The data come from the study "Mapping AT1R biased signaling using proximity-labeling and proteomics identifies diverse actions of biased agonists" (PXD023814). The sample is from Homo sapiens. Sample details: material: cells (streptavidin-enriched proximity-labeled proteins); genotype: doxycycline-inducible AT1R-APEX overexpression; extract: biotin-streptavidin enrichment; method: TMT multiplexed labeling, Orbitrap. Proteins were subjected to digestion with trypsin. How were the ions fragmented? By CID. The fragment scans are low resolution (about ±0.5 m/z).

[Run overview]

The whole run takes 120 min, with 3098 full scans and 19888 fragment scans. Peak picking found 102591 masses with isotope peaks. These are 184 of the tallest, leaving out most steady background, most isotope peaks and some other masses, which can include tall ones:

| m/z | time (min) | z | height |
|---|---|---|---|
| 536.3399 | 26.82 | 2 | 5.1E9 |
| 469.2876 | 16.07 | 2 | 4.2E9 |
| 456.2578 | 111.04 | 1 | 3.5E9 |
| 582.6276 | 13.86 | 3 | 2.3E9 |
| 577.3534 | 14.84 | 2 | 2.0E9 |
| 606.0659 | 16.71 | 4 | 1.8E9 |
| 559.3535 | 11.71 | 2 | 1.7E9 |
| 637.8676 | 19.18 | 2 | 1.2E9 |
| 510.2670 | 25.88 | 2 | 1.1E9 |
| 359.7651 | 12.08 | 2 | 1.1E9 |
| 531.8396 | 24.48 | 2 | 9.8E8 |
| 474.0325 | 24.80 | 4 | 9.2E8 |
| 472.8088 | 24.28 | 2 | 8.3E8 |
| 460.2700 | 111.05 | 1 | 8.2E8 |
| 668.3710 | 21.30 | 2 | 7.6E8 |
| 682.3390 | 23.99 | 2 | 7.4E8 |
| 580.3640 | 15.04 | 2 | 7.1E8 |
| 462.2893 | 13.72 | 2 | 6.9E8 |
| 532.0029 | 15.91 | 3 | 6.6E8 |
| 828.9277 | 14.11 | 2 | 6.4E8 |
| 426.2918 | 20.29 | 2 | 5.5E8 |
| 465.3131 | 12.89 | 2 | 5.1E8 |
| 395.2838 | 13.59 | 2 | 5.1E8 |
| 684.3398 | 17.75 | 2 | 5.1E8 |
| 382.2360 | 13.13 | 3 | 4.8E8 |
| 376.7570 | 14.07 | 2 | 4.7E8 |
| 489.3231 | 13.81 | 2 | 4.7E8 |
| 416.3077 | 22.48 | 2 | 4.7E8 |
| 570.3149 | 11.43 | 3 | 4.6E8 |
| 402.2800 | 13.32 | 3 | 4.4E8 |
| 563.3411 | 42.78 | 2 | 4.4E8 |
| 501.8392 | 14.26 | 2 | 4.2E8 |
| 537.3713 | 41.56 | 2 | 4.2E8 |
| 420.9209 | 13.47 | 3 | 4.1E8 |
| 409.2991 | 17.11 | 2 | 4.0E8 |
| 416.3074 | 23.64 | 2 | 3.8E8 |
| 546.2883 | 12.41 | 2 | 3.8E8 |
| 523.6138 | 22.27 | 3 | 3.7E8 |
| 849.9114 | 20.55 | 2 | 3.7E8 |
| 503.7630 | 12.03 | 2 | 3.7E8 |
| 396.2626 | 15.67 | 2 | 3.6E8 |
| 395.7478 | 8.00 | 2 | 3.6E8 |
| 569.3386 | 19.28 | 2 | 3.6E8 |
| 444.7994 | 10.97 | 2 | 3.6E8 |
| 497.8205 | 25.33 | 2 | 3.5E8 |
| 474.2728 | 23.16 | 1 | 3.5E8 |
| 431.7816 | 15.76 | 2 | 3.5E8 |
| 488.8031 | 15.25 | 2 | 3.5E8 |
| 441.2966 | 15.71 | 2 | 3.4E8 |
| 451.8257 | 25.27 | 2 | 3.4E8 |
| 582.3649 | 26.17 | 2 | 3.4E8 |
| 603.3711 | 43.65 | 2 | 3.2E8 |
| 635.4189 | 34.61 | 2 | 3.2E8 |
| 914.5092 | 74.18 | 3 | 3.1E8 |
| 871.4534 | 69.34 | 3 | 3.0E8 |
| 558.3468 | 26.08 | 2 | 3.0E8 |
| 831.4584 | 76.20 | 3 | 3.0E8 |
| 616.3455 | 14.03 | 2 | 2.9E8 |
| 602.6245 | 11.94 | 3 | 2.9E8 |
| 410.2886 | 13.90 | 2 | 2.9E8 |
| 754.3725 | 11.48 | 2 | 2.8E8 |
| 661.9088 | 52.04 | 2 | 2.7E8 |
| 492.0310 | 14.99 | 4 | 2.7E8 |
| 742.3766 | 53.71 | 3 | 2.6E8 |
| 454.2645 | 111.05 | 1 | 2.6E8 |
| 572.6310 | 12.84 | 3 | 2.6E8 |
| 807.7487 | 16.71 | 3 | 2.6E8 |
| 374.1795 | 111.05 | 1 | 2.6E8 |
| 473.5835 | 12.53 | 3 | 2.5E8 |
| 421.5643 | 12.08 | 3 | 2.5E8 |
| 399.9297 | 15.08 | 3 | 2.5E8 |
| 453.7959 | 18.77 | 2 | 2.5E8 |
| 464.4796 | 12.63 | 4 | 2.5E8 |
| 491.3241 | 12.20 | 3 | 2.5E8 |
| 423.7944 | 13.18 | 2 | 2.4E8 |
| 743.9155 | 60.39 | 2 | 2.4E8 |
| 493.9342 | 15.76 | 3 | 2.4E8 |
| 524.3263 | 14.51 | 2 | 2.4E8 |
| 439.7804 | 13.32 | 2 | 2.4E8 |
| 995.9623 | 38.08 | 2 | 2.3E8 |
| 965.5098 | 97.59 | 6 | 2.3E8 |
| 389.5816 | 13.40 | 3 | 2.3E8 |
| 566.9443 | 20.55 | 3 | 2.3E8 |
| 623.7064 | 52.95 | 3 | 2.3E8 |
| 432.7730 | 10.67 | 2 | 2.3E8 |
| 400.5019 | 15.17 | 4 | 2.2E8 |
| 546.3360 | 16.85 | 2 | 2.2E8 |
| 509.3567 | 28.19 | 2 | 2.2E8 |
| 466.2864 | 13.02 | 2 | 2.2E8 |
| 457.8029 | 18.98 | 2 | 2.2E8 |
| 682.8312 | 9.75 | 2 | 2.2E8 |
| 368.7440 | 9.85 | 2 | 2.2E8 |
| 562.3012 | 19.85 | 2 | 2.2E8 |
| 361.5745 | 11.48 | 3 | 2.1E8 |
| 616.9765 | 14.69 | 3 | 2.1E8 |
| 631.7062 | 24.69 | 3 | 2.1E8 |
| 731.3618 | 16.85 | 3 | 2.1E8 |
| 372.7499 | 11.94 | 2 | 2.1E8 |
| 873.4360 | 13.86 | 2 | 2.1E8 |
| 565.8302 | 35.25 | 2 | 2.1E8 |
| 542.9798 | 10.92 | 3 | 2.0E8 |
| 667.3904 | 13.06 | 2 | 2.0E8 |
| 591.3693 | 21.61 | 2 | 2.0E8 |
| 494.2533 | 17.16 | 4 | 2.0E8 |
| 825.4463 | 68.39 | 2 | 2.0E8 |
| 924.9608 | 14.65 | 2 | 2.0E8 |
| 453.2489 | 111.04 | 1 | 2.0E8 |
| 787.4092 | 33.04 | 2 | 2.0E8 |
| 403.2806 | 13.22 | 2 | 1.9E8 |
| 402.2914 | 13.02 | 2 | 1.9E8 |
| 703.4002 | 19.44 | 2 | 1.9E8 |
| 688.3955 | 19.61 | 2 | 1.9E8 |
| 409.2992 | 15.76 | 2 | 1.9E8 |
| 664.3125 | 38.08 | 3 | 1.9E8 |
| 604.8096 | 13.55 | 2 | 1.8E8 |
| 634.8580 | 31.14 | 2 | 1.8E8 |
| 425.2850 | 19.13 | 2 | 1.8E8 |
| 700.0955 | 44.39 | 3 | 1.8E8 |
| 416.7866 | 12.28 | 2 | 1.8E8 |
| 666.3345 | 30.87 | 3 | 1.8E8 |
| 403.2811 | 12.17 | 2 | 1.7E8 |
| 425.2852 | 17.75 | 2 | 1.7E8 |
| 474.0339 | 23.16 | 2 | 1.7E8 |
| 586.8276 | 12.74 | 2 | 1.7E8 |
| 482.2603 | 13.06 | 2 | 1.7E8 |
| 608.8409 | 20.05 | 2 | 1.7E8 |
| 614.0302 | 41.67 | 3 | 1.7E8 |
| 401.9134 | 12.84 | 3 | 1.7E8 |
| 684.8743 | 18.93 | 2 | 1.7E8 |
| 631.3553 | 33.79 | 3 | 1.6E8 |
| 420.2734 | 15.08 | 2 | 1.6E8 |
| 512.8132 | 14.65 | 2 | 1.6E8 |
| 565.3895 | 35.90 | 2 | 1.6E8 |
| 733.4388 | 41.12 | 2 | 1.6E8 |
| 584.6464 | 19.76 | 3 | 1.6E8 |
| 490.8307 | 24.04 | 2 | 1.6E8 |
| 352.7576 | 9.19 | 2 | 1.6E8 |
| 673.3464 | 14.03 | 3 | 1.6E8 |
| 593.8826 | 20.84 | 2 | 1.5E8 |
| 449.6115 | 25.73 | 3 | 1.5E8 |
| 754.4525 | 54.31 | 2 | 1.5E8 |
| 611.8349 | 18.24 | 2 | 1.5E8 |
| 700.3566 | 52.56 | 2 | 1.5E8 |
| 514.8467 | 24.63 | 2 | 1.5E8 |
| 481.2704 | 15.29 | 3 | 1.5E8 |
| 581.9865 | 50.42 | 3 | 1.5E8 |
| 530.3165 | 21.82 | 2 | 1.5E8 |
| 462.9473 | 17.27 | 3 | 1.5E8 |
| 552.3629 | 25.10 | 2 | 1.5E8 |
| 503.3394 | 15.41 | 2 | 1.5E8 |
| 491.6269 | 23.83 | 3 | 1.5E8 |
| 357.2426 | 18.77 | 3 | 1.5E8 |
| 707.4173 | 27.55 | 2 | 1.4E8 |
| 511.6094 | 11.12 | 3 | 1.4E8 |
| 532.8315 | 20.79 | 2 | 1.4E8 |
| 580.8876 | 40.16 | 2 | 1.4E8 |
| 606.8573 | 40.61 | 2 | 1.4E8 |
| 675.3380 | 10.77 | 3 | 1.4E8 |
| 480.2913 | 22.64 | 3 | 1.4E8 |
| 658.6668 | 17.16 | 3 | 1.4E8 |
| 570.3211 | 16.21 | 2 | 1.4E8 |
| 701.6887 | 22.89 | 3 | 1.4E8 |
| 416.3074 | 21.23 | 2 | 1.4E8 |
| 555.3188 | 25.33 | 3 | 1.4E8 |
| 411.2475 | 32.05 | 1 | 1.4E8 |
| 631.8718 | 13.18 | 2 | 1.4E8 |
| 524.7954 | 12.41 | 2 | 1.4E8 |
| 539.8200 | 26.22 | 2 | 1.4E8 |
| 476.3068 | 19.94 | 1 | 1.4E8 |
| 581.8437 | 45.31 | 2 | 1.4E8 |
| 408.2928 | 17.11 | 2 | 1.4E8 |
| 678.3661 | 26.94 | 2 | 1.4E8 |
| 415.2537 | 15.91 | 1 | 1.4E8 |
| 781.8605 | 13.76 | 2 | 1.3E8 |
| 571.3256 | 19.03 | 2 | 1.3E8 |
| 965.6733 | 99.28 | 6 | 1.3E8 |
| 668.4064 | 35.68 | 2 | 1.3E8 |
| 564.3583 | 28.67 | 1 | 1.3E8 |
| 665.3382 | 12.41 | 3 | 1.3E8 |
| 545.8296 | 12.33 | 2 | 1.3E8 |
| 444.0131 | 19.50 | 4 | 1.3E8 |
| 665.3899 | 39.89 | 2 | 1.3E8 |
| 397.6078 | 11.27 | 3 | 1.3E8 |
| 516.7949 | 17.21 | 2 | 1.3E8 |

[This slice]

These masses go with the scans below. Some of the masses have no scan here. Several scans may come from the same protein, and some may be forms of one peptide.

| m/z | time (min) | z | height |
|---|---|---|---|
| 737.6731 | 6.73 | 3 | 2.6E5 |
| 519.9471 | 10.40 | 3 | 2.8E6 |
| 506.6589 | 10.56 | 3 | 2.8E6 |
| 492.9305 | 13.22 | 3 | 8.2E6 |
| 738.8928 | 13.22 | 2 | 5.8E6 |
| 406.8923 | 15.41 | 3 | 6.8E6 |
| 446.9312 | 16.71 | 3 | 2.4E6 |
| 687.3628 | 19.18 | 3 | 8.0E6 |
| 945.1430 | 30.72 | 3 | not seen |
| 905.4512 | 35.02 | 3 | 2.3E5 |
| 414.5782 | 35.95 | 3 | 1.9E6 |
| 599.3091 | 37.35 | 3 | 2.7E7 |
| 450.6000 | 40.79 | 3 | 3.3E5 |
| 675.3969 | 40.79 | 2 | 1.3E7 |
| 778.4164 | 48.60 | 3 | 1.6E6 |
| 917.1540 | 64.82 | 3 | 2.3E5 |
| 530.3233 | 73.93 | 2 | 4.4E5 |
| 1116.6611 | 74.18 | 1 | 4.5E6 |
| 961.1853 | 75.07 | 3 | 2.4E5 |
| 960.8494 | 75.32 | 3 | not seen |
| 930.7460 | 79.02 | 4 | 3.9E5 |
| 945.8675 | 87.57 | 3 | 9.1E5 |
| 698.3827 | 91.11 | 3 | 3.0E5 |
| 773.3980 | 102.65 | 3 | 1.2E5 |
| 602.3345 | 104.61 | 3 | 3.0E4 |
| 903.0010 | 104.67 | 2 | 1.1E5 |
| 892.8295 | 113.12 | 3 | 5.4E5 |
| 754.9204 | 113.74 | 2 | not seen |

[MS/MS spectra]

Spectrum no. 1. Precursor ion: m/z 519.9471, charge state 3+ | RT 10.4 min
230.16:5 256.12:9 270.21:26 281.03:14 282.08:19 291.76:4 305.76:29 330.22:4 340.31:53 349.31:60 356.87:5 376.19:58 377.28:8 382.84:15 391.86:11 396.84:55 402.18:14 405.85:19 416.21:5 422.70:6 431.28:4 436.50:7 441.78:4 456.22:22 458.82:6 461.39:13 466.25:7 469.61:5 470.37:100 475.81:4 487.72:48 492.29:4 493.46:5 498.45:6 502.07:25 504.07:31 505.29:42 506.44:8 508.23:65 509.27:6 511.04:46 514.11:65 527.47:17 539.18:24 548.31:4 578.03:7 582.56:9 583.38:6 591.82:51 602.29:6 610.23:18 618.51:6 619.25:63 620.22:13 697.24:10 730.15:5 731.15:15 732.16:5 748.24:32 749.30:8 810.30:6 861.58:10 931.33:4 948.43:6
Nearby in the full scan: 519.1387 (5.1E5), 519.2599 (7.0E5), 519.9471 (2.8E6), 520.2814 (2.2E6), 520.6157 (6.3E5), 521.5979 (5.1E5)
Peaks accounted for:
  270.21 b3^2+
  305.76 b4^2+
  340.31 b5-H2O^2+
  349.31 b5^2+
  376.19 y1
  377.28 y1 M+1
  396.84 b6-H2O^2+
  402.18 b2
  405.85 b6^2+
  431.28 y5^2+
  461.39 b7-H2O^2+
  470.37 b7^2+
  505.29 y2
  506.44 y2 M+1
  514.11 precursor-H2O^3+
  527.47 b8^2+
  539.18 b3
  591.82 b9^2+
  602.29 y3-NH3
  610.23 b4
  619.25 y3
  620.22 y3 M+1
  697.24 b5
  748.24 y4
  749.30 y4 M+1
  810.30 b6
  948.43 y6
Proposed sequence: [TMT6plex]-GDHASLENEK[TMT6plex] [0.99]
From: Raftlin (RFTN1, Q14699)

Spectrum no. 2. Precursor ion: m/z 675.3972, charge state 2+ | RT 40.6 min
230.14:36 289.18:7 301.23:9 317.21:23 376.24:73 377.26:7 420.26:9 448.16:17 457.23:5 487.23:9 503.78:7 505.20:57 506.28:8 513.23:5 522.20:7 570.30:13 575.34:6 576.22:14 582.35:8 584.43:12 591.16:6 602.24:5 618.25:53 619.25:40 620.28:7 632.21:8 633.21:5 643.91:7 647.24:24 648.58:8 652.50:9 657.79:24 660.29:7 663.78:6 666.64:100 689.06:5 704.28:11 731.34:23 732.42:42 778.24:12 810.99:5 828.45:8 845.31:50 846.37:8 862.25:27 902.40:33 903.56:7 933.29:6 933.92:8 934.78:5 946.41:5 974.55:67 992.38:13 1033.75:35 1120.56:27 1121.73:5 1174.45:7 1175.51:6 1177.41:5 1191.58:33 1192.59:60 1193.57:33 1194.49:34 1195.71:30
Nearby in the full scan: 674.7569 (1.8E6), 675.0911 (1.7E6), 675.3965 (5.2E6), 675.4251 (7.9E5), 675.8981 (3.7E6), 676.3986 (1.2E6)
Peaks accounted for:
  289.18 a1
  317.21 b1
  376.24 y1
  377.26 y1 M+1
  420.26 a2
  448.16 b2
  487.23 b3-H2O or y2-H2O
  505.20 b3 or y2
  591.16 a4
  602.24 b4-NH3
  618.25 y3
  666.64 precursor-H2O^2+
  704.28 a5
  731.34 y4
  732.42 b5
  845.31 y5 or b6
  902.40 y6
  903.56 y6 M+1
  946.41 a7
  974.55 b7
  1033.75 y7
Proposed sequence: [TMT6plex]-SMGNLLEK[TMT6plex] [0.99]
From: Plakophilin-2 (PKP2, Q99959)

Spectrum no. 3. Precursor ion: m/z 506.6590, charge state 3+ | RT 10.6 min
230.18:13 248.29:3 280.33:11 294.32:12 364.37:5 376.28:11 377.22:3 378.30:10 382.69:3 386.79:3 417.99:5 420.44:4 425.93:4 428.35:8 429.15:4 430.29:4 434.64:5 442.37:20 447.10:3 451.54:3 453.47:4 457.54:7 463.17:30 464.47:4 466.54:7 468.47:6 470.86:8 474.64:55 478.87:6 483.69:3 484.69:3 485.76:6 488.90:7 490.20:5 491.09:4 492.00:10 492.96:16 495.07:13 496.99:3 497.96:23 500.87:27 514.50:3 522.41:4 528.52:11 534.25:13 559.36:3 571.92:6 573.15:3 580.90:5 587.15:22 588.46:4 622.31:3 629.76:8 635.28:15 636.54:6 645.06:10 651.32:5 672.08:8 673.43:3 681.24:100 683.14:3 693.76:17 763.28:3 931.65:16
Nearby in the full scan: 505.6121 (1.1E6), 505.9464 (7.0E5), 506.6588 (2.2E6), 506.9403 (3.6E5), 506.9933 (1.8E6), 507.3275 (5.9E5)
Peaks accounted for:
  294.32 b1^2+
  376.28 y1
  377.22 y1 M+1
  378.30 b3^2+
  442.37 b4^2+
  463.17 y2
  492.96 b5^2+
  500.87 precursor-H2O^3+
  528.52 b6^2+
  534.25 y3
  559.36 a1
  571.92 b7^2+
  587.15 b1
  635.28 y4
  763.28 y5
  931.65 y7
Proposed sequence: [TMT6plex]-K[TMT6plex]PAQTASK[TMT6plex] [0.99]
From: Adenomatous polyposis coli protein (APC, P25054)

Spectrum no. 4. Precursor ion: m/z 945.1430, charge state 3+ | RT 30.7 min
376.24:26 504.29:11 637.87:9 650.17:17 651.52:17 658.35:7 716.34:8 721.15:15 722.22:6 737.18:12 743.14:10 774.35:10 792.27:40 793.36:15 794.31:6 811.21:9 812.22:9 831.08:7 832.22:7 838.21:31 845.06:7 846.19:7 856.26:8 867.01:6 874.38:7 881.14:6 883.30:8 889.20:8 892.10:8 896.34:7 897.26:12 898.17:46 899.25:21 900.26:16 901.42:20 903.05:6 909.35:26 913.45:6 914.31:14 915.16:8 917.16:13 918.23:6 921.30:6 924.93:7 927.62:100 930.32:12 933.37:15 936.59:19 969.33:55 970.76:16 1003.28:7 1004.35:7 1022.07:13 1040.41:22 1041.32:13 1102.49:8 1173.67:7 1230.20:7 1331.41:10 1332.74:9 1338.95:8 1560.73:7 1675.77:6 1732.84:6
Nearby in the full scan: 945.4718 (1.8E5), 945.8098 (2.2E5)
Peaks accounted for:
  376.24 y1
  504.29 y3
  637.87 y10^2+
  650.17 b3
  721.15 b4
  722.22 b4 M+1
  774.35 b5-H2O or y13^2+
  792.27 b5
  793.36 b5 M+1
  811.21 y5
  831.08 y14^2+
  889.20 b6
  897.26 b15^2+
  898.17 y6
  899.25 y6 M+1
  933.37 b16^2+
  969.33 y7
  1003.28 b7
  1040.41 y8
  1041.32 y8 M+1
  1102.49 b8
  1173.67 b9
  1331.41 y11
Proposed sequence: [TMT6plex]-YQEAAPNVANNTGPHAASC[Carbamidomethyl]FGAK[TMT6plex] [0.99]
From: Catenin delta-1 (CTNND1, O60716)

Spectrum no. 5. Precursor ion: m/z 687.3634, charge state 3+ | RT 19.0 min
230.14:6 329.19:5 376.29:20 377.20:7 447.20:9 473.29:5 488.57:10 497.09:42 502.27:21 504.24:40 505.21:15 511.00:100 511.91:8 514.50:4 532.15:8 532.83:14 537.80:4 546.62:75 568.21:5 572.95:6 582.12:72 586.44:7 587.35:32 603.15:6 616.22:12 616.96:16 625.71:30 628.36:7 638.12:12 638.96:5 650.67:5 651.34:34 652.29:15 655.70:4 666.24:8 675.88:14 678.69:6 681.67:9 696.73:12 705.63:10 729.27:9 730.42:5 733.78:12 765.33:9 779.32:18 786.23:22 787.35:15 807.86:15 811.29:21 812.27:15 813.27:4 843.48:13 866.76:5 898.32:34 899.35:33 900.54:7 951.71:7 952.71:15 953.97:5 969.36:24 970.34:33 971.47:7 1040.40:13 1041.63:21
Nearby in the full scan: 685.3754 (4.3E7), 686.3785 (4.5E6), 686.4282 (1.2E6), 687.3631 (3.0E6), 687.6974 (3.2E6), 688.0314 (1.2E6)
Compared with scan 4, this peptide measures about 773.34 Da lighter. The peaks in common include that scan's y1, y3, y5, y6, y7, y8 and y10^2+. Moved by the same mass, divided by the ion's charge: scan 4's b8 to 329.19 (b1 here), b15^2+ to 511.00 (b8^2+ here), b16^2+ to 546.62 (b9^2+ here).
Peaks accounted for:
  329.19 b1
  376.29 y1
  377.20 y1 M+1
  447.20 y2
  504.24 y3
  505.21 y3 M+1
  511.00 b8^2+
  546.62 b9^2+
  582.12 b10^2+
  616.22 b11-H2O^2+
  625.71 b11^2+
  628.36 b4
  638.12 y10^2+
  651.34 y4
  652.29 y4 M+1
  666.24 y11^2+
  696.73 b12-NH3^2+ or b12-H2O^2+
  705.63 b12^2+
  729.27 b5
  730.42 b5 M+1
  779.32 b13^2+
  786.23 b6
  807.86 b14^2+
  811.29 y5
  866.76 y15^2+
  898.32 y6
  969.36 y7
  1040.40 y8
Proposed sequence: [TMT6plex]-VANNTGPHAASC[Carbamidomethyl]FGAK[TMT6plex] [0.99]
From: Catenin delta-1 (CTNND1, O60716)

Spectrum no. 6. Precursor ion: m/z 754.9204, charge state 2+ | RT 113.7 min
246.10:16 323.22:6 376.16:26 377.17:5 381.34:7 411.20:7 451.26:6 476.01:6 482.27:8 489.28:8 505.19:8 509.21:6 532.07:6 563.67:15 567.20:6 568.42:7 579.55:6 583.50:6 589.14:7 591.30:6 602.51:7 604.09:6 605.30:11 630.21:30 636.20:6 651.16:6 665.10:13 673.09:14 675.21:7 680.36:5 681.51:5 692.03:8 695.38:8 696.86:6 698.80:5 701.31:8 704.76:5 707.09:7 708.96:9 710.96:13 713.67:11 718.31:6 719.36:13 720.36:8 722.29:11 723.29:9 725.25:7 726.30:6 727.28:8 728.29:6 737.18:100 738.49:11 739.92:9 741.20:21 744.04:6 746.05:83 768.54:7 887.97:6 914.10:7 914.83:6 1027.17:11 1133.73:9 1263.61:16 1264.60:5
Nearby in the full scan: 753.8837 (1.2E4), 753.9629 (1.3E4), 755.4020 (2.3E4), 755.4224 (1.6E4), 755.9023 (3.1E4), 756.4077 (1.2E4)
Peaks accounted for: nothing assigned
Proposed sequence: unknown

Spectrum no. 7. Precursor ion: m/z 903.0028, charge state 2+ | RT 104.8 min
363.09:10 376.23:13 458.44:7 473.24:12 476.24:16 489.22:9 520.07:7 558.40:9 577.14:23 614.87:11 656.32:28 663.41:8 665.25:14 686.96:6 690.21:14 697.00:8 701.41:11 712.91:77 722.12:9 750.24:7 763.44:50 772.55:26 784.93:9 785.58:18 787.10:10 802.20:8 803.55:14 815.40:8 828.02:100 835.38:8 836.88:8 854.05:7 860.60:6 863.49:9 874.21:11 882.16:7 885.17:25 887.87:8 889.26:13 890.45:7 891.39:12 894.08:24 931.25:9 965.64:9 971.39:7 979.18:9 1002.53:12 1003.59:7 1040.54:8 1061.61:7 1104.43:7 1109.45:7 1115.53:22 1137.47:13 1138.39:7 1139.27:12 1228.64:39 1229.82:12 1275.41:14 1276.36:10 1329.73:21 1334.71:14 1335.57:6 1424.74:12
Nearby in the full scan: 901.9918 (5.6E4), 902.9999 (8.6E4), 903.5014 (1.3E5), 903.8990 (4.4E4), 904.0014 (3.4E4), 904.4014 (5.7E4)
Peaks accounted for:
  363.09 y3
  476.24 y4
  577.14 y5
  690.21 y6
  701.41 b4
  785.58 b5-NH3 or y7-H2O
  802.20 b5
  803.55 y7
  874.21 y8
  894.08 precursor-H2O^2+
  931.25 b6
  1002.53 b7
  1104.43 y10
  1115.53 b8
  1228.64 b9
  1229.82 b9 M+1
  1329.73 b10
  1424.74 b11-H2O
Proposed sequence: [TMT6plex]-NLMITEALLTLTEN [0.99]
From: Plakophilin-2 (PKP2, Q99959)

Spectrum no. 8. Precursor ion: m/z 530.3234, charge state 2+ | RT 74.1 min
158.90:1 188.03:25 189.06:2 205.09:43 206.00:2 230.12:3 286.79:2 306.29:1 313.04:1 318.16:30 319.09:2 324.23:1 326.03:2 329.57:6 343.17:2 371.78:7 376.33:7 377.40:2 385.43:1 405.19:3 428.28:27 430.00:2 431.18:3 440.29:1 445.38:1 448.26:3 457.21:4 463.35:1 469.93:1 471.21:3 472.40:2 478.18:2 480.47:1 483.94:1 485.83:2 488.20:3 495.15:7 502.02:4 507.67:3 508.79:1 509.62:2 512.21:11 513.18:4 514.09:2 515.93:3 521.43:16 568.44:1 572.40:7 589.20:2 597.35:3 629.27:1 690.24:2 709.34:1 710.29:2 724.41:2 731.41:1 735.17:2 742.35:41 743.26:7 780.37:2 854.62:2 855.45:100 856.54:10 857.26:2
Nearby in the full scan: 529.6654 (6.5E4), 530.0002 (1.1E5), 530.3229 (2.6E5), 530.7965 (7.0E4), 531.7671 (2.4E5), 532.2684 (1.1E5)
Peaks accounted for:
  188.03 y1-NH3
  205.09 y1
  318.16 y2
  431.18 y3
  471.21 b2
  488.20 y4
  521.43 precursor-H2O^2+
  572.40 b3
  589.20 y5
  742.35 b5
  743.26 b5 M+1
  855.45 b6
  856.54 b6 M+1
Proposed sequence: [TMT6plex]-QITGLLW [0.95]
From: a variant or close relative of Plakophilin-2 (PKP2, Q99959)

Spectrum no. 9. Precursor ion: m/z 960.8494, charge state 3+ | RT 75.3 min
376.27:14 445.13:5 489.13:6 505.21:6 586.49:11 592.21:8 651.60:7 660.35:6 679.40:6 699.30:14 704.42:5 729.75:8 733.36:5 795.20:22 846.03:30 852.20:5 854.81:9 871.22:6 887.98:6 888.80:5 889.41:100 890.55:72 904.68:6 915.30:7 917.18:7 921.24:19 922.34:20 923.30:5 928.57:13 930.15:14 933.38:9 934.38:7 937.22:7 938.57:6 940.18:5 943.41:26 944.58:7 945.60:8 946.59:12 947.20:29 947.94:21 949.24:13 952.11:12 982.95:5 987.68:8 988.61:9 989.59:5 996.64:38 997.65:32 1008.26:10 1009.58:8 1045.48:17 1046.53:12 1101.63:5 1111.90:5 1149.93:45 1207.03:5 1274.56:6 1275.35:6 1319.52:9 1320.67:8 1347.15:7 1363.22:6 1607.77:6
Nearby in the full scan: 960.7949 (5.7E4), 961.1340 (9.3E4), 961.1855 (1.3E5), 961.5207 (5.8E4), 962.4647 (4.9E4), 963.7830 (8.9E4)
Peaks accounted for:
  376.27 y1
  505.21 b2
  592.21 b3
  679.40 y4
  795.20 b13-H2O^2+ or b13-NH3^2+
  854.81 b14^2+
  889.41 y6
  890.55 y6 M+1
  921.24 b6
  937.22 y16^2+
  947.20 b16^2+
  987.68 b17-H2O^2+
  988.61 y7
  989.59 y7 M+1
  996.64 b17^2+
  1008.26 b7
  1045.48 y8
  1046.53 y8 M+1
  1101.63 b19^2+
  1149.93 b20-H2O^2+
  1274.56 y10
  1319.52 b10
  1320.67 b10 M+1
Proposed sequence: [TMT6plex]-QFSPTMSPTLSSITQGVPLDTSK[TMT6plex] [0.99]
From: CREB-regulated transcription coactivator 2 (CRTC2, Q53ET0)

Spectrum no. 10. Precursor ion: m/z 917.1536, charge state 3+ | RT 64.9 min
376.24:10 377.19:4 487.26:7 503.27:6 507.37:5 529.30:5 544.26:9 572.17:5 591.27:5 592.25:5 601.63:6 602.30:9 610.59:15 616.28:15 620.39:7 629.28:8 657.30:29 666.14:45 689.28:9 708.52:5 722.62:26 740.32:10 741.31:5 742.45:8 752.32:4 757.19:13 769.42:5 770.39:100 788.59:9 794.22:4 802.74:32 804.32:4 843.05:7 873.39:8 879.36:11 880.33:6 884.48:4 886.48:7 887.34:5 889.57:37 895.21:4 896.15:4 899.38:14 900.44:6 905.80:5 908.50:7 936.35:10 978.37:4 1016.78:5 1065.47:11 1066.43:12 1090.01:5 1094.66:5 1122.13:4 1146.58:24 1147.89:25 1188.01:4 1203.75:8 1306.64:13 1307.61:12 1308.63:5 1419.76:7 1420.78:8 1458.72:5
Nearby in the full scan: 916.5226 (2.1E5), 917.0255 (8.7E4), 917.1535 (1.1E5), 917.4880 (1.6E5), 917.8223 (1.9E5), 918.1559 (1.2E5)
Peaks accounted for:
  376.24 y1
  507.37 y2
  544.26 a3
  572.17 b3
  602.30 y3-H2O
  620.39 y3
  657.30 b10-NH3^2+ or b10-H2O^2+
  666.14 b10^2+
  722.62 b11^2+
  740.32 b5
  741.31 b5 M+1
  770.39 y18^3+
  802.74 b12^2+ or y19^3+
  843.05 y12^2+
  879.36 y5
  880.33 y5 M+1
  886.48 b14^2+
  908.50 a7
  936.35 b7
  978.37 y6
  1065.47 b8 or b17^2+
  1122.13 b18^2+
  1146.58 y8
  1203.75 y19^2+
  1306.64 y9
  1307.61 y9 M+1
  1419.76 y10
Proposed sequence: [TMT6plex]-NPMPAPVEHQIC[Carbamidomethyl]PAVC[Carbamidomethyl]VLMK[TMT6plex] [0.99]
From: Adenomatous polyposis coli protein (APC, P25054)

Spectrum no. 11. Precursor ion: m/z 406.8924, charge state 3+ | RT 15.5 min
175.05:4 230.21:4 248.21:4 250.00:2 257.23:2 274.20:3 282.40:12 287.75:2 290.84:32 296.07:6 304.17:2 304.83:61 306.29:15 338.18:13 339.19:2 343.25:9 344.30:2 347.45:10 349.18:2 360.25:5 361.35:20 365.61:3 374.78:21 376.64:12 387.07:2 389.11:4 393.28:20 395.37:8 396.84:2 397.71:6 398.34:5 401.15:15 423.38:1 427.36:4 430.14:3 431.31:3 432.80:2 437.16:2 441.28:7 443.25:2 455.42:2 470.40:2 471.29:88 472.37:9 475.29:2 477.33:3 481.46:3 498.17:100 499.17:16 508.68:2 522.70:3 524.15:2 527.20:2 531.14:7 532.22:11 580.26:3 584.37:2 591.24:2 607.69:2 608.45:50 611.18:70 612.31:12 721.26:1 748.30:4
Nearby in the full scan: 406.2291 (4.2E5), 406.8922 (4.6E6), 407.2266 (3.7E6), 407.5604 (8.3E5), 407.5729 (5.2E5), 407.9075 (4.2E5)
Peaks accounted for:
  175.05 y1
  304.83 b3^2+
  306.29 y4^2+
  338.18 y2
  343.25 b1
  361.35 b4^2+
  374.78 y5^2+
  401.15 precursor-H2O^3+
  441.28 b5^2+
  443.25 a2
  471.29 b2
  472.37 b2 M+1
  498.17 y3
  499.17 y3 M+1
  608.45 b3
  611.18 y4
  612.31 y4 M+1
  748.30 y5
Proposed sequence: [TMT6plex]-LQHLC[Carbamidomethyl]YR [0.99]
From: Catenin delta-1 (CTNND1, O60716)

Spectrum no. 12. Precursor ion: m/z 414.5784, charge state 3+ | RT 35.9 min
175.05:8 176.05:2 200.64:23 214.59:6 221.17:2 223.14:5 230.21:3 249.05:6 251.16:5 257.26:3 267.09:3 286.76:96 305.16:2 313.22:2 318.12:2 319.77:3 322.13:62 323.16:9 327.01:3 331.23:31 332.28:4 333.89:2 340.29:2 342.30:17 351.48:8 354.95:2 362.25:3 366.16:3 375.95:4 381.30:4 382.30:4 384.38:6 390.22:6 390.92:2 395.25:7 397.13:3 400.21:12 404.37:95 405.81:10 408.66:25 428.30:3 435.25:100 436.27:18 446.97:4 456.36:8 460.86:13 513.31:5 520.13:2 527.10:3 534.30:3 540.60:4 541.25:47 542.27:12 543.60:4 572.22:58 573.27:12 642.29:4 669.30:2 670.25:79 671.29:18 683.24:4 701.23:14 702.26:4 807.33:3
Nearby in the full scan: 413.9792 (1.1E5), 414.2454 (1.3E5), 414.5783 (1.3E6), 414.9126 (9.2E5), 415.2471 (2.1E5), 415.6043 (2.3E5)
Peaks accounted for:
  175.05 y1
  286.76 y4^2+
  322.13 y2
  331.23 b1
  342.30 y5-H2O^2+
  400.21 a2
  404.37 b5^2+
  408.66 precursor-H2O^3+
  428.30 b2
  435.25 y3
  436.27 y3 M+1
  456.36 y7^2+
  460.86 b6^2+
  513.31 a3
  534.30 b7^2+
  541.25 b3
  542.27 b3 M+1
  572.22 y4
  573.27 y4 M+1
  670.25 b4
  671.29 b4 M+1
  701.23 y5
  702.26 y5 M+1
  807.33 b5
Proposed sequence: [TMT6plex]-TPLEHIFR [0.99]
From: Raftlin (RFTN1, Q14699)

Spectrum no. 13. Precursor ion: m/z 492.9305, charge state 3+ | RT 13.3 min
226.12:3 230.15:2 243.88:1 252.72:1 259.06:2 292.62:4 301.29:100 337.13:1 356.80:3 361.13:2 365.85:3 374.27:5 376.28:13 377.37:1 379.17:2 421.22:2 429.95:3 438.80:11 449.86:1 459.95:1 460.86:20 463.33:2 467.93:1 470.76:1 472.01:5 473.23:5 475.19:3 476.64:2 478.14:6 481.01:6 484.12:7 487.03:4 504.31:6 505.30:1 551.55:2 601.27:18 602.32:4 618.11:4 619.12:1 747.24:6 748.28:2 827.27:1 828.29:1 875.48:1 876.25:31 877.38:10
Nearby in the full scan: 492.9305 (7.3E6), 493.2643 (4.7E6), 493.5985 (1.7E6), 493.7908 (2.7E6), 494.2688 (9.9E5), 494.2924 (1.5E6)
Peaks accounted for:
  301.29 y3^2+
  356.80 y4-H2O^2+
  374.27 b4^2+
  376.28 y1
  377.37 y1 M+1
  421.22 y5-H2O^2+
  438.80 b5^2+
  478.14 b6-H2O^2+
  504.31 y2
  505.30 y2 M+1
  601.27 y3
  602.32 y3 M+1
  618.11 b3
  619.12 b3 M+1
  747.24 b4
  748.28 b4 M+1
  876.25 b5
  877.38 b5 M+1
Proposed sequence: [TMT6plex]-MQEEEPQK[TMT6plex] [0.99]
From: Intersectin-2 (ITSN2, Q9NZM3)

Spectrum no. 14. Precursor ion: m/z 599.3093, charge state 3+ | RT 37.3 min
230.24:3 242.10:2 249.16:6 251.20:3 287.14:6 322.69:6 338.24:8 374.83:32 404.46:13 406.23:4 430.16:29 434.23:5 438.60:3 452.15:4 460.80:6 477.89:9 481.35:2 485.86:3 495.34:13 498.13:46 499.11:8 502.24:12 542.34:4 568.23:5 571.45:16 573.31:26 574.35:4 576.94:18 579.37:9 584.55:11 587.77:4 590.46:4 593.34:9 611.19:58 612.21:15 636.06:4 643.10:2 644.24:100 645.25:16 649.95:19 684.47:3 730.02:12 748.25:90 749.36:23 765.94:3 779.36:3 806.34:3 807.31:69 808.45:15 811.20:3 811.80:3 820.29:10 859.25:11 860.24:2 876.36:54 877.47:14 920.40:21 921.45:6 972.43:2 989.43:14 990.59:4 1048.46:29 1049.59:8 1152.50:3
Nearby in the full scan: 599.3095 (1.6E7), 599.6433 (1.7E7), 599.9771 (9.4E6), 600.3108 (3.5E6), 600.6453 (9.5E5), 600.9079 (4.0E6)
Relative to scan 11, the neutral mass is about 577.25 Da heavier. Shared peaks include that scan's y2, y3, y4, y5 and y5^2+. Moved by the same mass, divided by the ion's charge: that scan's b1 to 920.40 (b7 here), b2 to 1048.46 (b8 here), b4^2+ to 649.95 (b10^2+ here), b5^2+ to 730.02 (b11^2+ here).
Peaks accounted for:
  338.24 y2
  374.83 y5^2+
  404.46 b6^2+
  438.60 y6^2+
  460.80 b7^2+
  495.34 y7^2+
  498.13 y3
  499.11 y3 M+1
  502.24 b3
  573.31 b4
  574.35 b4 M+1
  576.94 y8^2+
  611.19 y4
  644.24 b5
  645.25 b5 M+1
  649.95 b10^2+
  730.02 b11^2+
  748.25 y5
  749.36 y5 M+1
  807.31 b6
  808.45 b6 M+1
  859.25 y6-NH3
  860.24 y6-NH3 M+1
  876.36 y6
  877.47 y6 M+1
  920.40 b7
  921.45 b7 M+1
  989.43 y7
  990.59 y7 M+1
  1048.46 b8
  1049.59 b8 M+1
  1152.50 y8
Proposed sequence: [TMT6plex]-SNAAAYLQHLC[Carbamidomethyl]YR [0.99]
From: Catenin delta-1 (CTNND1, O60716)

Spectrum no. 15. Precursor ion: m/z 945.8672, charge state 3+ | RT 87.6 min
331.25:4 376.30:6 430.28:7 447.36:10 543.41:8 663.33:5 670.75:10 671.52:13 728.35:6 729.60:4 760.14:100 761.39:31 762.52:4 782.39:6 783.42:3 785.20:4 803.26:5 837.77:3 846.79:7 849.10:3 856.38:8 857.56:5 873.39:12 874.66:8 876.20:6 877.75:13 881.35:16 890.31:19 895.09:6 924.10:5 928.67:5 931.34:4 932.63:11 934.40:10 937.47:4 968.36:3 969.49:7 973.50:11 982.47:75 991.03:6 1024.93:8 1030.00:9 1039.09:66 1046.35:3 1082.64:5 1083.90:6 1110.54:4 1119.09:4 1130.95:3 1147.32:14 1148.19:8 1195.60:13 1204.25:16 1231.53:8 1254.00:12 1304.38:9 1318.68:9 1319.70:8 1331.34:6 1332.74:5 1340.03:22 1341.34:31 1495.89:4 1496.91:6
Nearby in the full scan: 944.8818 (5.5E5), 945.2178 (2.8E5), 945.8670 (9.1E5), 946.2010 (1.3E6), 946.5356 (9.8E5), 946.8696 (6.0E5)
Peaks accounted for:
  331.25 b1
  376.30 y1
  447.36 y2
  543.41 b3
  663.33 y4
  760.14 y5
  849.10 y14^2+
  873.39 y6
  877.75 y15^2+
  881.35 b15-H2O^2+ or b15-NH3^2+
  890.31 b15^2+
  934.40 y16^2+
  937.47 b16-H2O^2+
  969.49 b7
  973.50 b17-H2O^2+ or b17-NH3^2+
  982.47 b17^2+
  1030.00 b18-H2O^2+ or b18-NH3^2+
  1082.64 b8
  1147.32 y20^2+
  1231.53 y10
  1318.68 y11
  1319.70 y11 M+1
Proposed sequence: [TMT6plex]-TVLGQQILGQLDSSSLALPSEAK[TMT6plex] and a sodium ion in place of a proton (+21.982 Da), position not fixed by the fragments [0.90]
From: Plakophilin-2 (PKP2, Q99959)

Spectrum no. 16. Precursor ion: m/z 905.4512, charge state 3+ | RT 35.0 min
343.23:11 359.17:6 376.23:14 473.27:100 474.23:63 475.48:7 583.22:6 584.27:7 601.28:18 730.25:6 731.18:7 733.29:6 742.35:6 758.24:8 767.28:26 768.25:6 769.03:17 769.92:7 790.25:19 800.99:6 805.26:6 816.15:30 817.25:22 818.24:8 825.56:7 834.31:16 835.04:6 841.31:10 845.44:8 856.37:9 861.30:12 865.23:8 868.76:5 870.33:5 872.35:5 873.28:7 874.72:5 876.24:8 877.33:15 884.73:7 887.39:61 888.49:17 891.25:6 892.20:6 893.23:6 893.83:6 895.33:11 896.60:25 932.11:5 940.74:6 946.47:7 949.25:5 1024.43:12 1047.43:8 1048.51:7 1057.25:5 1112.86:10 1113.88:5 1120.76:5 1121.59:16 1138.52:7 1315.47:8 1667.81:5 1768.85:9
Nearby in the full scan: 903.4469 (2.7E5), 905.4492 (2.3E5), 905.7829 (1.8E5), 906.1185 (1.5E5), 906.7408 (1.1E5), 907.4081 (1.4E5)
Peaks accounted for:
  343.23 b1
  359.17 y1-NH3
  376.23 y1
  473.27 y2
  583.22 y3-H2O
  584.27 y3-NH3
  601.28 y3
  730.25 y4
  731.18 y11^2+
  767.28 b5
  768.25 b5 M+1
  825.56 b13-H2O^2+
  834.31 b13^2+
  876.24 b14-H2O^2+ or b14-NH3^2+
  877.33 b6-H2O
  895.33 b6
  946.47 y6
  1024.43 b7
  1047.43 y7
  1138.52 b8
  1667.81 b13
  1768.85 b14
Proposed sequence: [TMT6plex]-IMPPVQENDNGNETESEQPK[TMT6plex] [0.99]
From: Adenomatous polyposis coli protein (APC, P25054)

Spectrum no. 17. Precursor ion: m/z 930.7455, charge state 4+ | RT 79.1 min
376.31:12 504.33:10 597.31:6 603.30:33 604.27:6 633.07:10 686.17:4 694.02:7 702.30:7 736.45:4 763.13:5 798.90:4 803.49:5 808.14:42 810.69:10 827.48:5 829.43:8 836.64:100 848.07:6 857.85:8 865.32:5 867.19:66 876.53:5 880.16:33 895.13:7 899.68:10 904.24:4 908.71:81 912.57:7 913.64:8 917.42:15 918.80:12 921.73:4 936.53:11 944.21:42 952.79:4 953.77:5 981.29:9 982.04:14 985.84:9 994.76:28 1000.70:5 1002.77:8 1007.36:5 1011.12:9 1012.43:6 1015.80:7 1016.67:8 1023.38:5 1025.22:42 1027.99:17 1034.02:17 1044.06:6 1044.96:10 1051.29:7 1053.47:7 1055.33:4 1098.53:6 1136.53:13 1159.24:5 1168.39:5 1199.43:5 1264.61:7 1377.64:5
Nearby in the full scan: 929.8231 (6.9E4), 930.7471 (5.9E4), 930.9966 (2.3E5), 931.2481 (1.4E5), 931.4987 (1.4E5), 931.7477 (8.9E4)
Peaks accounted for:
  376.31 y1
  504.33 y2
  603.30 y3
  604.27 y3 M+1
  633.07 b10^2+
  694.02 y11^2+
  736.45 b4
  803.49 y5
  808.14 y13^2+
  810.69 b13^2+
  836.64 y14^2+
  865.32 b5
  867.19 b14^2+
  880.16 y15^2+
  899.68 y16-H2O^2+
  908.71 y16^2+
  913.64 y6-H2O
  936.53 b6
  944.21 y17^2+
  981.29 b17^2+
  994.76 y18^2+
  1002.77 y7
  1023.38 b7
  1025.22 b18^2+
  1051.29 y19^2+
  1053.47 b19^2+
  1136.53 b8
  1264.61 b10
  1377.64 b11
Proposed sequence: [TMT6plex]-NYTQEASLGALQNLTAGSGPMPTSVAQTVVQK[TMT6plex] [0.99]
From: Plakophilin-2 (PKP2, Q99959)

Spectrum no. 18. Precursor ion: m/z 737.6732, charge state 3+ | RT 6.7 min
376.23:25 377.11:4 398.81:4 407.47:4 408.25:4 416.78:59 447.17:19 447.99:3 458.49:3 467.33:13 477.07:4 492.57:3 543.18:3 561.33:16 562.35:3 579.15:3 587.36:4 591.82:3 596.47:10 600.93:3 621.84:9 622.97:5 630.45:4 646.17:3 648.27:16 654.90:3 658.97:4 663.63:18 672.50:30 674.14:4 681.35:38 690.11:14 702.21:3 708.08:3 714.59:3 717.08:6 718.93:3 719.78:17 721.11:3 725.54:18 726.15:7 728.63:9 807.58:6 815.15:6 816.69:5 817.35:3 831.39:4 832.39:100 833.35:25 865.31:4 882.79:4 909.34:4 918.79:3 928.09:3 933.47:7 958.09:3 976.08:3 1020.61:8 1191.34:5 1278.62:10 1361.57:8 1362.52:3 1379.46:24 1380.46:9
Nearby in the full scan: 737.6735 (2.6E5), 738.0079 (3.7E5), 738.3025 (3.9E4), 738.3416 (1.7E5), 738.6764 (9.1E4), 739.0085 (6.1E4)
Peaks accounted for:
  376.23 y1
  377.11 y1 M+1
  416.78 y6^2+
  447.17 y2
  447.99 y2 M+1
  467.33 y7^2+
  561.33 y3
  562.35 y3 M+1
  596.47 b11^2+
  648.27 y4
  681.35 b13-H2O^2+
  690.11 b13^2+
  832.39 y6
  833.35 y6 M+1
  882.79 b17^2+
  909.34 b18-H2O^2+
  933.47 y7
  1020.61 y8
  1191.34 b11
  1361.57 b13-H2O
  1362.52 b13-H2O M+1
  1379.46 b13
  1380.46 b13 M+1
Proposed sequence: TEHMSSSSENTSTPSSNAK[TMT6plex] [0.99]
From: Adenomatous polyposis coli protein (APC, P25054)

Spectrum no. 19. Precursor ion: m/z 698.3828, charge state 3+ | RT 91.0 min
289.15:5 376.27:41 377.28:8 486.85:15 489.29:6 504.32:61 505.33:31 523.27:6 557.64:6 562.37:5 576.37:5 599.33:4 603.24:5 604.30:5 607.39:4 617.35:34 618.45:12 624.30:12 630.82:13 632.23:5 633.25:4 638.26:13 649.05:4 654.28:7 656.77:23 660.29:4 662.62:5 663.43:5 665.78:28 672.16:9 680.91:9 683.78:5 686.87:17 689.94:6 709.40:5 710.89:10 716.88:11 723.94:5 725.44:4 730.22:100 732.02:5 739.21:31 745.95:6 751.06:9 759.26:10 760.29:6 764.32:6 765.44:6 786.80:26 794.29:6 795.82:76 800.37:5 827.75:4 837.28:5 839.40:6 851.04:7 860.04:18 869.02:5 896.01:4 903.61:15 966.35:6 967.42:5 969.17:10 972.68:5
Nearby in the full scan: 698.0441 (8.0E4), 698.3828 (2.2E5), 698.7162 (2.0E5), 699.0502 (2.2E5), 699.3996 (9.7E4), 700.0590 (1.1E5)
Peaks accounted for:
  376.27 y1
  377.28 y1 M+1
  504.32 y2
  617.35 y3
  618.45 y3 M+1
  665.78 b9^2+
  730.22 b10-H2O^2+
  739.21 b10^2+
  759.26 y10^2+
  795.82 b11^2+
Proposed sequence: [TMT6plex]-PYSFIEFDTFIQK[TMT6plex] [0.99]
From: Vesicle-trafficking protein SEC22b (SEC22B, O75396)

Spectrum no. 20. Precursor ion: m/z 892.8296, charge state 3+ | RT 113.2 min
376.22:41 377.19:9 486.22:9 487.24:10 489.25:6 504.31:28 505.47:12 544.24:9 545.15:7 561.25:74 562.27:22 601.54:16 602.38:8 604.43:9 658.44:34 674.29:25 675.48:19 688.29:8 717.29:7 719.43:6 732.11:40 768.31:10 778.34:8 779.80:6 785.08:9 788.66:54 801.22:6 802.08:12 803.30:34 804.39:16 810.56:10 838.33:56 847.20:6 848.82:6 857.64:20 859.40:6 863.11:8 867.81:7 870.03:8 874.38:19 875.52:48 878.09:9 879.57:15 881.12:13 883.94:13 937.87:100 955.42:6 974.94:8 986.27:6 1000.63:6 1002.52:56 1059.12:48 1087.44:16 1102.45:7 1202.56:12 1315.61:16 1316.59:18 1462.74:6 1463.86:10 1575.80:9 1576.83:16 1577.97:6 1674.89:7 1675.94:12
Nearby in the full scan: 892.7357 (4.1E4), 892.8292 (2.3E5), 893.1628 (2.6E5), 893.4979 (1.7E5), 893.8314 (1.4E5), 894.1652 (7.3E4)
Peaks accounted for:
  376.22 y1
  377.19 y1 M+1
  486.22 y2-H2O
  487.24 y2-NH3
  504.31 y2
  505.47 y2 M+1
  544.24 y3-NH3
  561.25 y3
  562.27 y3 M+1
  658.44 b10^2+
  674.29 y4
  732.11 b11^2+
  788.66 b12^2+
  803.30 y5
  838.33 b13^2+
  874.38 y6
  937.87 b15^2+
  1002.52 y7
  1087.44 b18^2+
  1202.56 b9
  1315.61 b10
  1462.74 b11
  1575.80 b12
  1674.89 b13
Proposed sequence: [TMT6plex]-EC[Carbamidomethyl]DGLVDALIFIVQAEIGQK[TMT6plex] [0.99]
From: Catenin delta-1 (CTNND1, O60716)

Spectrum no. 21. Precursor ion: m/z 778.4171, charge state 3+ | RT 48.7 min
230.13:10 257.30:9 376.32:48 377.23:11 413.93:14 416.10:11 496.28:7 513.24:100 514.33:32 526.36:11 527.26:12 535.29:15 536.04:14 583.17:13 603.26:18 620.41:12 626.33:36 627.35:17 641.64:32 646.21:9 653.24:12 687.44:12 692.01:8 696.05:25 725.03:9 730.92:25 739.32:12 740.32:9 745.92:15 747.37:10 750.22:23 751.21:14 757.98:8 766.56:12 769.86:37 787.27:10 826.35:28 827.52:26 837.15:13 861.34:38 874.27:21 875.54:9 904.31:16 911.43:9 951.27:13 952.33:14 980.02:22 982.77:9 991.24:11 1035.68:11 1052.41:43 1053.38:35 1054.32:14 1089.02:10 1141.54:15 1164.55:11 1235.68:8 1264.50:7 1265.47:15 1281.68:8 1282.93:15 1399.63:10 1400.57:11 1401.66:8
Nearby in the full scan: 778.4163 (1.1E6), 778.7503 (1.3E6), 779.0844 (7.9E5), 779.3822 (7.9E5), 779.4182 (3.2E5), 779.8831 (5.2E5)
Peaks accounted for:
  257.30 y2^2+
  376.32 y1
  377.23 y1 M+1
  413.93 y5^2+
  496.28 y2-NH3
  513.24 y2
  514.33 y2 M+1
  526.36 y8-H2O^2+
  535.29 y8^2+
  603.26 b3
  620.41 y15^3+
  626.33 y3
  627.35 y3 M+1
  641.64 y10^2+
  692.01 y11^2+
  739.32 y4
  750.22 b4
  751.21 b4 M+1
  826.35 y5
  911.43 b15^2+
  951.27 b6
  1052.41 b7
  1053.38 b7 M+1
  1264.50 b9
  1281.68 y10
Proposed sequence: [TMT6plex]-NMQFSNTPDSGVSLLHK[TMT6plex] [0.99]
From: Intersectin-2 (ITSN2, Q9NZM3)

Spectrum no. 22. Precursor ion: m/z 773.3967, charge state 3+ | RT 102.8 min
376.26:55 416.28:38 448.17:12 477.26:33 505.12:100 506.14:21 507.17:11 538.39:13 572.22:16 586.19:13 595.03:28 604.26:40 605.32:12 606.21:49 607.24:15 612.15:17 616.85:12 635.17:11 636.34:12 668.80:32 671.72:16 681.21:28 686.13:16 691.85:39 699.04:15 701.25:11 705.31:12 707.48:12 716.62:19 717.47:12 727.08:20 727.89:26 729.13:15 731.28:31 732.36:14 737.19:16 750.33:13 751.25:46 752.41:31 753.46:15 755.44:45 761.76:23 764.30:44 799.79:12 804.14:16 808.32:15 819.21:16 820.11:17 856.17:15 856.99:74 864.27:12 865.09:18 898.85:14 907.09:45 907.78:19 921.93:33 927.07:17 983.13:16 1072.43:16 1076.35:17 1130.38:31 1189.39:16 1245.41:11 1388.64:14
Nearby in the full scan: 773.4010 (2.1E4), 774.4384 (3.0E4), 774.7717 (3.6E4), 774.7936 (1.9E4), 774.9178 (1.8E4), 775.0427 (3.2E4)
Peaks accounted for:
  416.28 b2
  448.17 y3
  505.12 y4
  506.14 y4 M+1
  586.19 b4
  606.21 y5
  607.24 y5 M+1
  668.80 b10^2+
  705.31 y6
  750.33 b11^2+
  819.21 y7
  856.99 b13^2+
  907.09 b14^2+
  927.07 b15-H2O^2+
  1072.43 b17^2+
  1076.35 b8
  1189.39 b9
Proposed sequence: [TMT6plex]-AN[Deamidated]GLLDFDIFYNVTGC[Carbamidomethyl]LR [0.95]
From: Plakophilin-2 (PKP2, Q99959)

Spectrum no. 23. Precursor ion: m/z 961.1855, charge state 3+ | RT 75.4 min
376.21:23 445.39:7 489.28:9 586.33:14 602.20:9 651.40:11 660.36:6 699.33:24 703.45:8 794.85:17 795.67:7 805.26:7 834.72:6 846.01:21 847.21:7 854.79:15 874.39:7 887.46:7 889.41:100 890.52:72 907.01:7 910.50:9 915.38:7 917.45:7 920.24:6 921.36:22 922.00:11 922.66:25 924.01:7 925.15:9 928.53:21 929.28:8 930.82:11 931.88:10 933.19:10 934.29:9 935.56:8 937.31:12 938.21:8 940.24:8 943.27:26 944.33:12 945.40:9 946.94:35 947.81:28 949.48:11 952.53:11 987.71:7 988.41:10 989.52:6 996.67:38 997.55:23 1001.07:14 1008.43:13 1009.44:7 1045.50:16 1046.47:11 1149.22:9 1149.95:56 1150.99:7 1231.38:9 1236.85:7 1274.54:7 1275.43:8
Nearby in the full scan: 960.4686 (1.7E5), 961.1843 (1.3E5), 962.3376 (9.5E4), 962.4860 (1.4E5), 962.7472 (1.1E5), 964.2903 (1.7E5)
Peaks accounted for:
  376.21 y1
  794.85 b13-H2O^2+
  889.41 y6
  890.52 y6 M+1
  921.36 b6
  946.94 b16^2+
  988.41 y7
  989.52 y7 M+1
  996.67 b17^2+
  1008.43 b7
  1009.44 b7 M+1
  1045.50 y8
  1046.47 y8 M+1
  1149.95 b20-H2O^2+
  1274.54 y10
Proposed sequence: [TMT6plex]-QFSPTMSPTLSSITQGVPLDTSK[TMT6plex] picked at isotope +1 [0.80]
From: CREB-regulated transcription coactivator 2 (CRTC2, Q53ET0), if the peptide is right

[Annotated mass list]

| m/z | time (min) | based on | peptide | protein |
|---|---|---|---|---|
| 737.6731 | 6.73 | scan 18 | TEHMSSSSENTSTPSSNAK[TMT6plex] | APC |
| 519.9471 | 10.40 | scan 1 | [TMT6plex]-GDHASLENEK[TMT6plex] | RFTN1 |
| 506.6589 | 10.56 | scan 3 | [TMT6plex]-K[TMT6plex]PAQTASK[TMT6plex] | APC |
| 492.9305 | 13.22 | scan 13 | [TMT6plex]-MQEEEPQK[TMT6plex] | ITSN2 |
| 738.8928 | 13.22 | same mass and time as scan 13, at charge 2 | [TMT6plex]-MQEEEPQK[TMT6plex] | ITSN2 |
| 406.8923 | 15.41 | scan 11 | [TMT6plex]-LQHLC[Carbamidomethyl]YR | CTNND1 |
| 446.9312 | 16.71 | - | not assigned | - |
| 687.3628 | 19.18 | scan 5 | [TMT6plex]-VANNTGPHAASC[Carbamidomethyl]FGAK[TMT6plex] | CTNND1 |
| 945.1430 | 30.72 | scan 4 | [TMT6plex]-YQEAAPNVANNTGPHAASC[Carbamidomethyl]FGAK[TMT6plex] | CTNND1 |
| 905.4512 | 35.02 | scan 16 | [TMT6plex]-IMPPVQENDNGNETESEQPK[TMT6plex] | APC |
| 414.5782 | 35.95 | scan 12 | [TMT6plex]-TPLEHIFR | RFTN1 |
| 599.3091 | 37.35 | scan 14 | [TMT6plex]-SNAAAYLQHLC[Carbamidomethyl]YR | CTNND1 |
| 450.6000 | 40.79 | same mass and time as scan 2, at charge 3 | [TMT6plex]-SMGNLLEK[TMT6plex] | PKP2 |
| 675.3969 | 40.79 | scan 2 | [TMT6plex]-SMGNLLEK[TMT6plex] | PKP2 |
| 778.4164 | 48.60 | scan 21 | [TMT6plex]-NMQFSNTPDSGVSLLHK[TMT6plex] | ITSN2 |
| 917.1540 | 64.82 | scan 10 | [TMT6plex]-NPMPAPVEHQIC[Carbamidomethyl]PAVC[Carbamidomethyl]VLMK[TMT6plex] | APC |
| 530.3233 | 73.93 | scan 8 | [TMT6plex]-QITGLLW | a variant or close relative of PKP2 |
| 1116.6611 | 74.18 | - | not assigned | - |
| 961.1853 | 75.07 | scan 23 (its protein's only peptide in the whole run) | [TMT6plex]-QFSPTMSPTLSSITQGVPLDTSK[TMT6plex] picked at isotope +1 (uncertain) | CRTC2, if the peptide is right (rests on one peptide) |
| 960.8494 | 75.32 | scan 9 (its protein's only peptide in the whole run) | [TMT6plex]-QFSPTMSPTLSSITQGVPLDTSK[TMT6plex] | CRTC2 (rests on one peptide) |
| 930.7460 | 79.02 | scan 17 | [TMT6plex]-NYTQEASLGALQNLTAGSGPMPTSVAQTVVQK[TMT6plex] | PKP2 |
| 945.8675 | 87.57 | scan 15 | [TMT6plex]-TVLGQQILGQLDSSSLALPSEAK[TMT6plex] + a sodium ion in place of a proton (+21.982 Da) (site open) | PKP2 |
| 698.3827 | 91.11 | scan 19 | [TMT6plex]-PYSFIEFDTFIQK[TMT6plex] | SEC22B |
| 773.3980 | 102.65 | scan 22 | [TMT6plex]-AN[Deamidated]GLLDFDIFYNVTGC[Carbamidomethyl]LR | PKP2 |
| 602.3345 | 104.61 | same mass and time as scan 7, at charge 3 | [TMT6plex]-NLMITEALLTLTEN | PKP2 |
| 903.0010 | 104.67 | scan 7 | [TMT6plex]-NLMITEALLTLTEN | PKP2 |
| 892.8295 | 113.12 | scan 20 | [TMT6plex]-EC[Carbamidomethyl]DGLVDALIFIVQAEIGQK[TMT6plex] | CTNND1 |
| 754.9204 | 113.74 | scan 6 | not assigned | - |

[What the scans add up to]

- Scans 1 and 12: 2 peptides of Raftlin (RFTN1, Q14699). These scans cover residues 95-102 and 195-204 of its 578 residues.
- Scans 2, 7, 8, 15, 17 and 22: 6 peptides of Plakophilin-2 (PKP2, Q99959) or of its close relatives.
- Scans 3, 10, 16 and 18: 4 peptides of Adenomatous polyposis coli protein (APC, P25054). These scans cover residues 436-455, 1208-1226, 1524-1543 and 1593-1600 of its 2843 residues.
- Scans 4, 5, 11, 14 and 20: 5 peptides of Catenin delta-1 (CTNND1, O60716). These scans cover residues 384-396, 550-569 and 600-622 of its 968 residues.
- Scans 13 and 21: 2 peptides of Intersectin-2 (ITSN2, Q9NZM3). These scans cover residues 350-357 and 567-583 of its 1697 residues.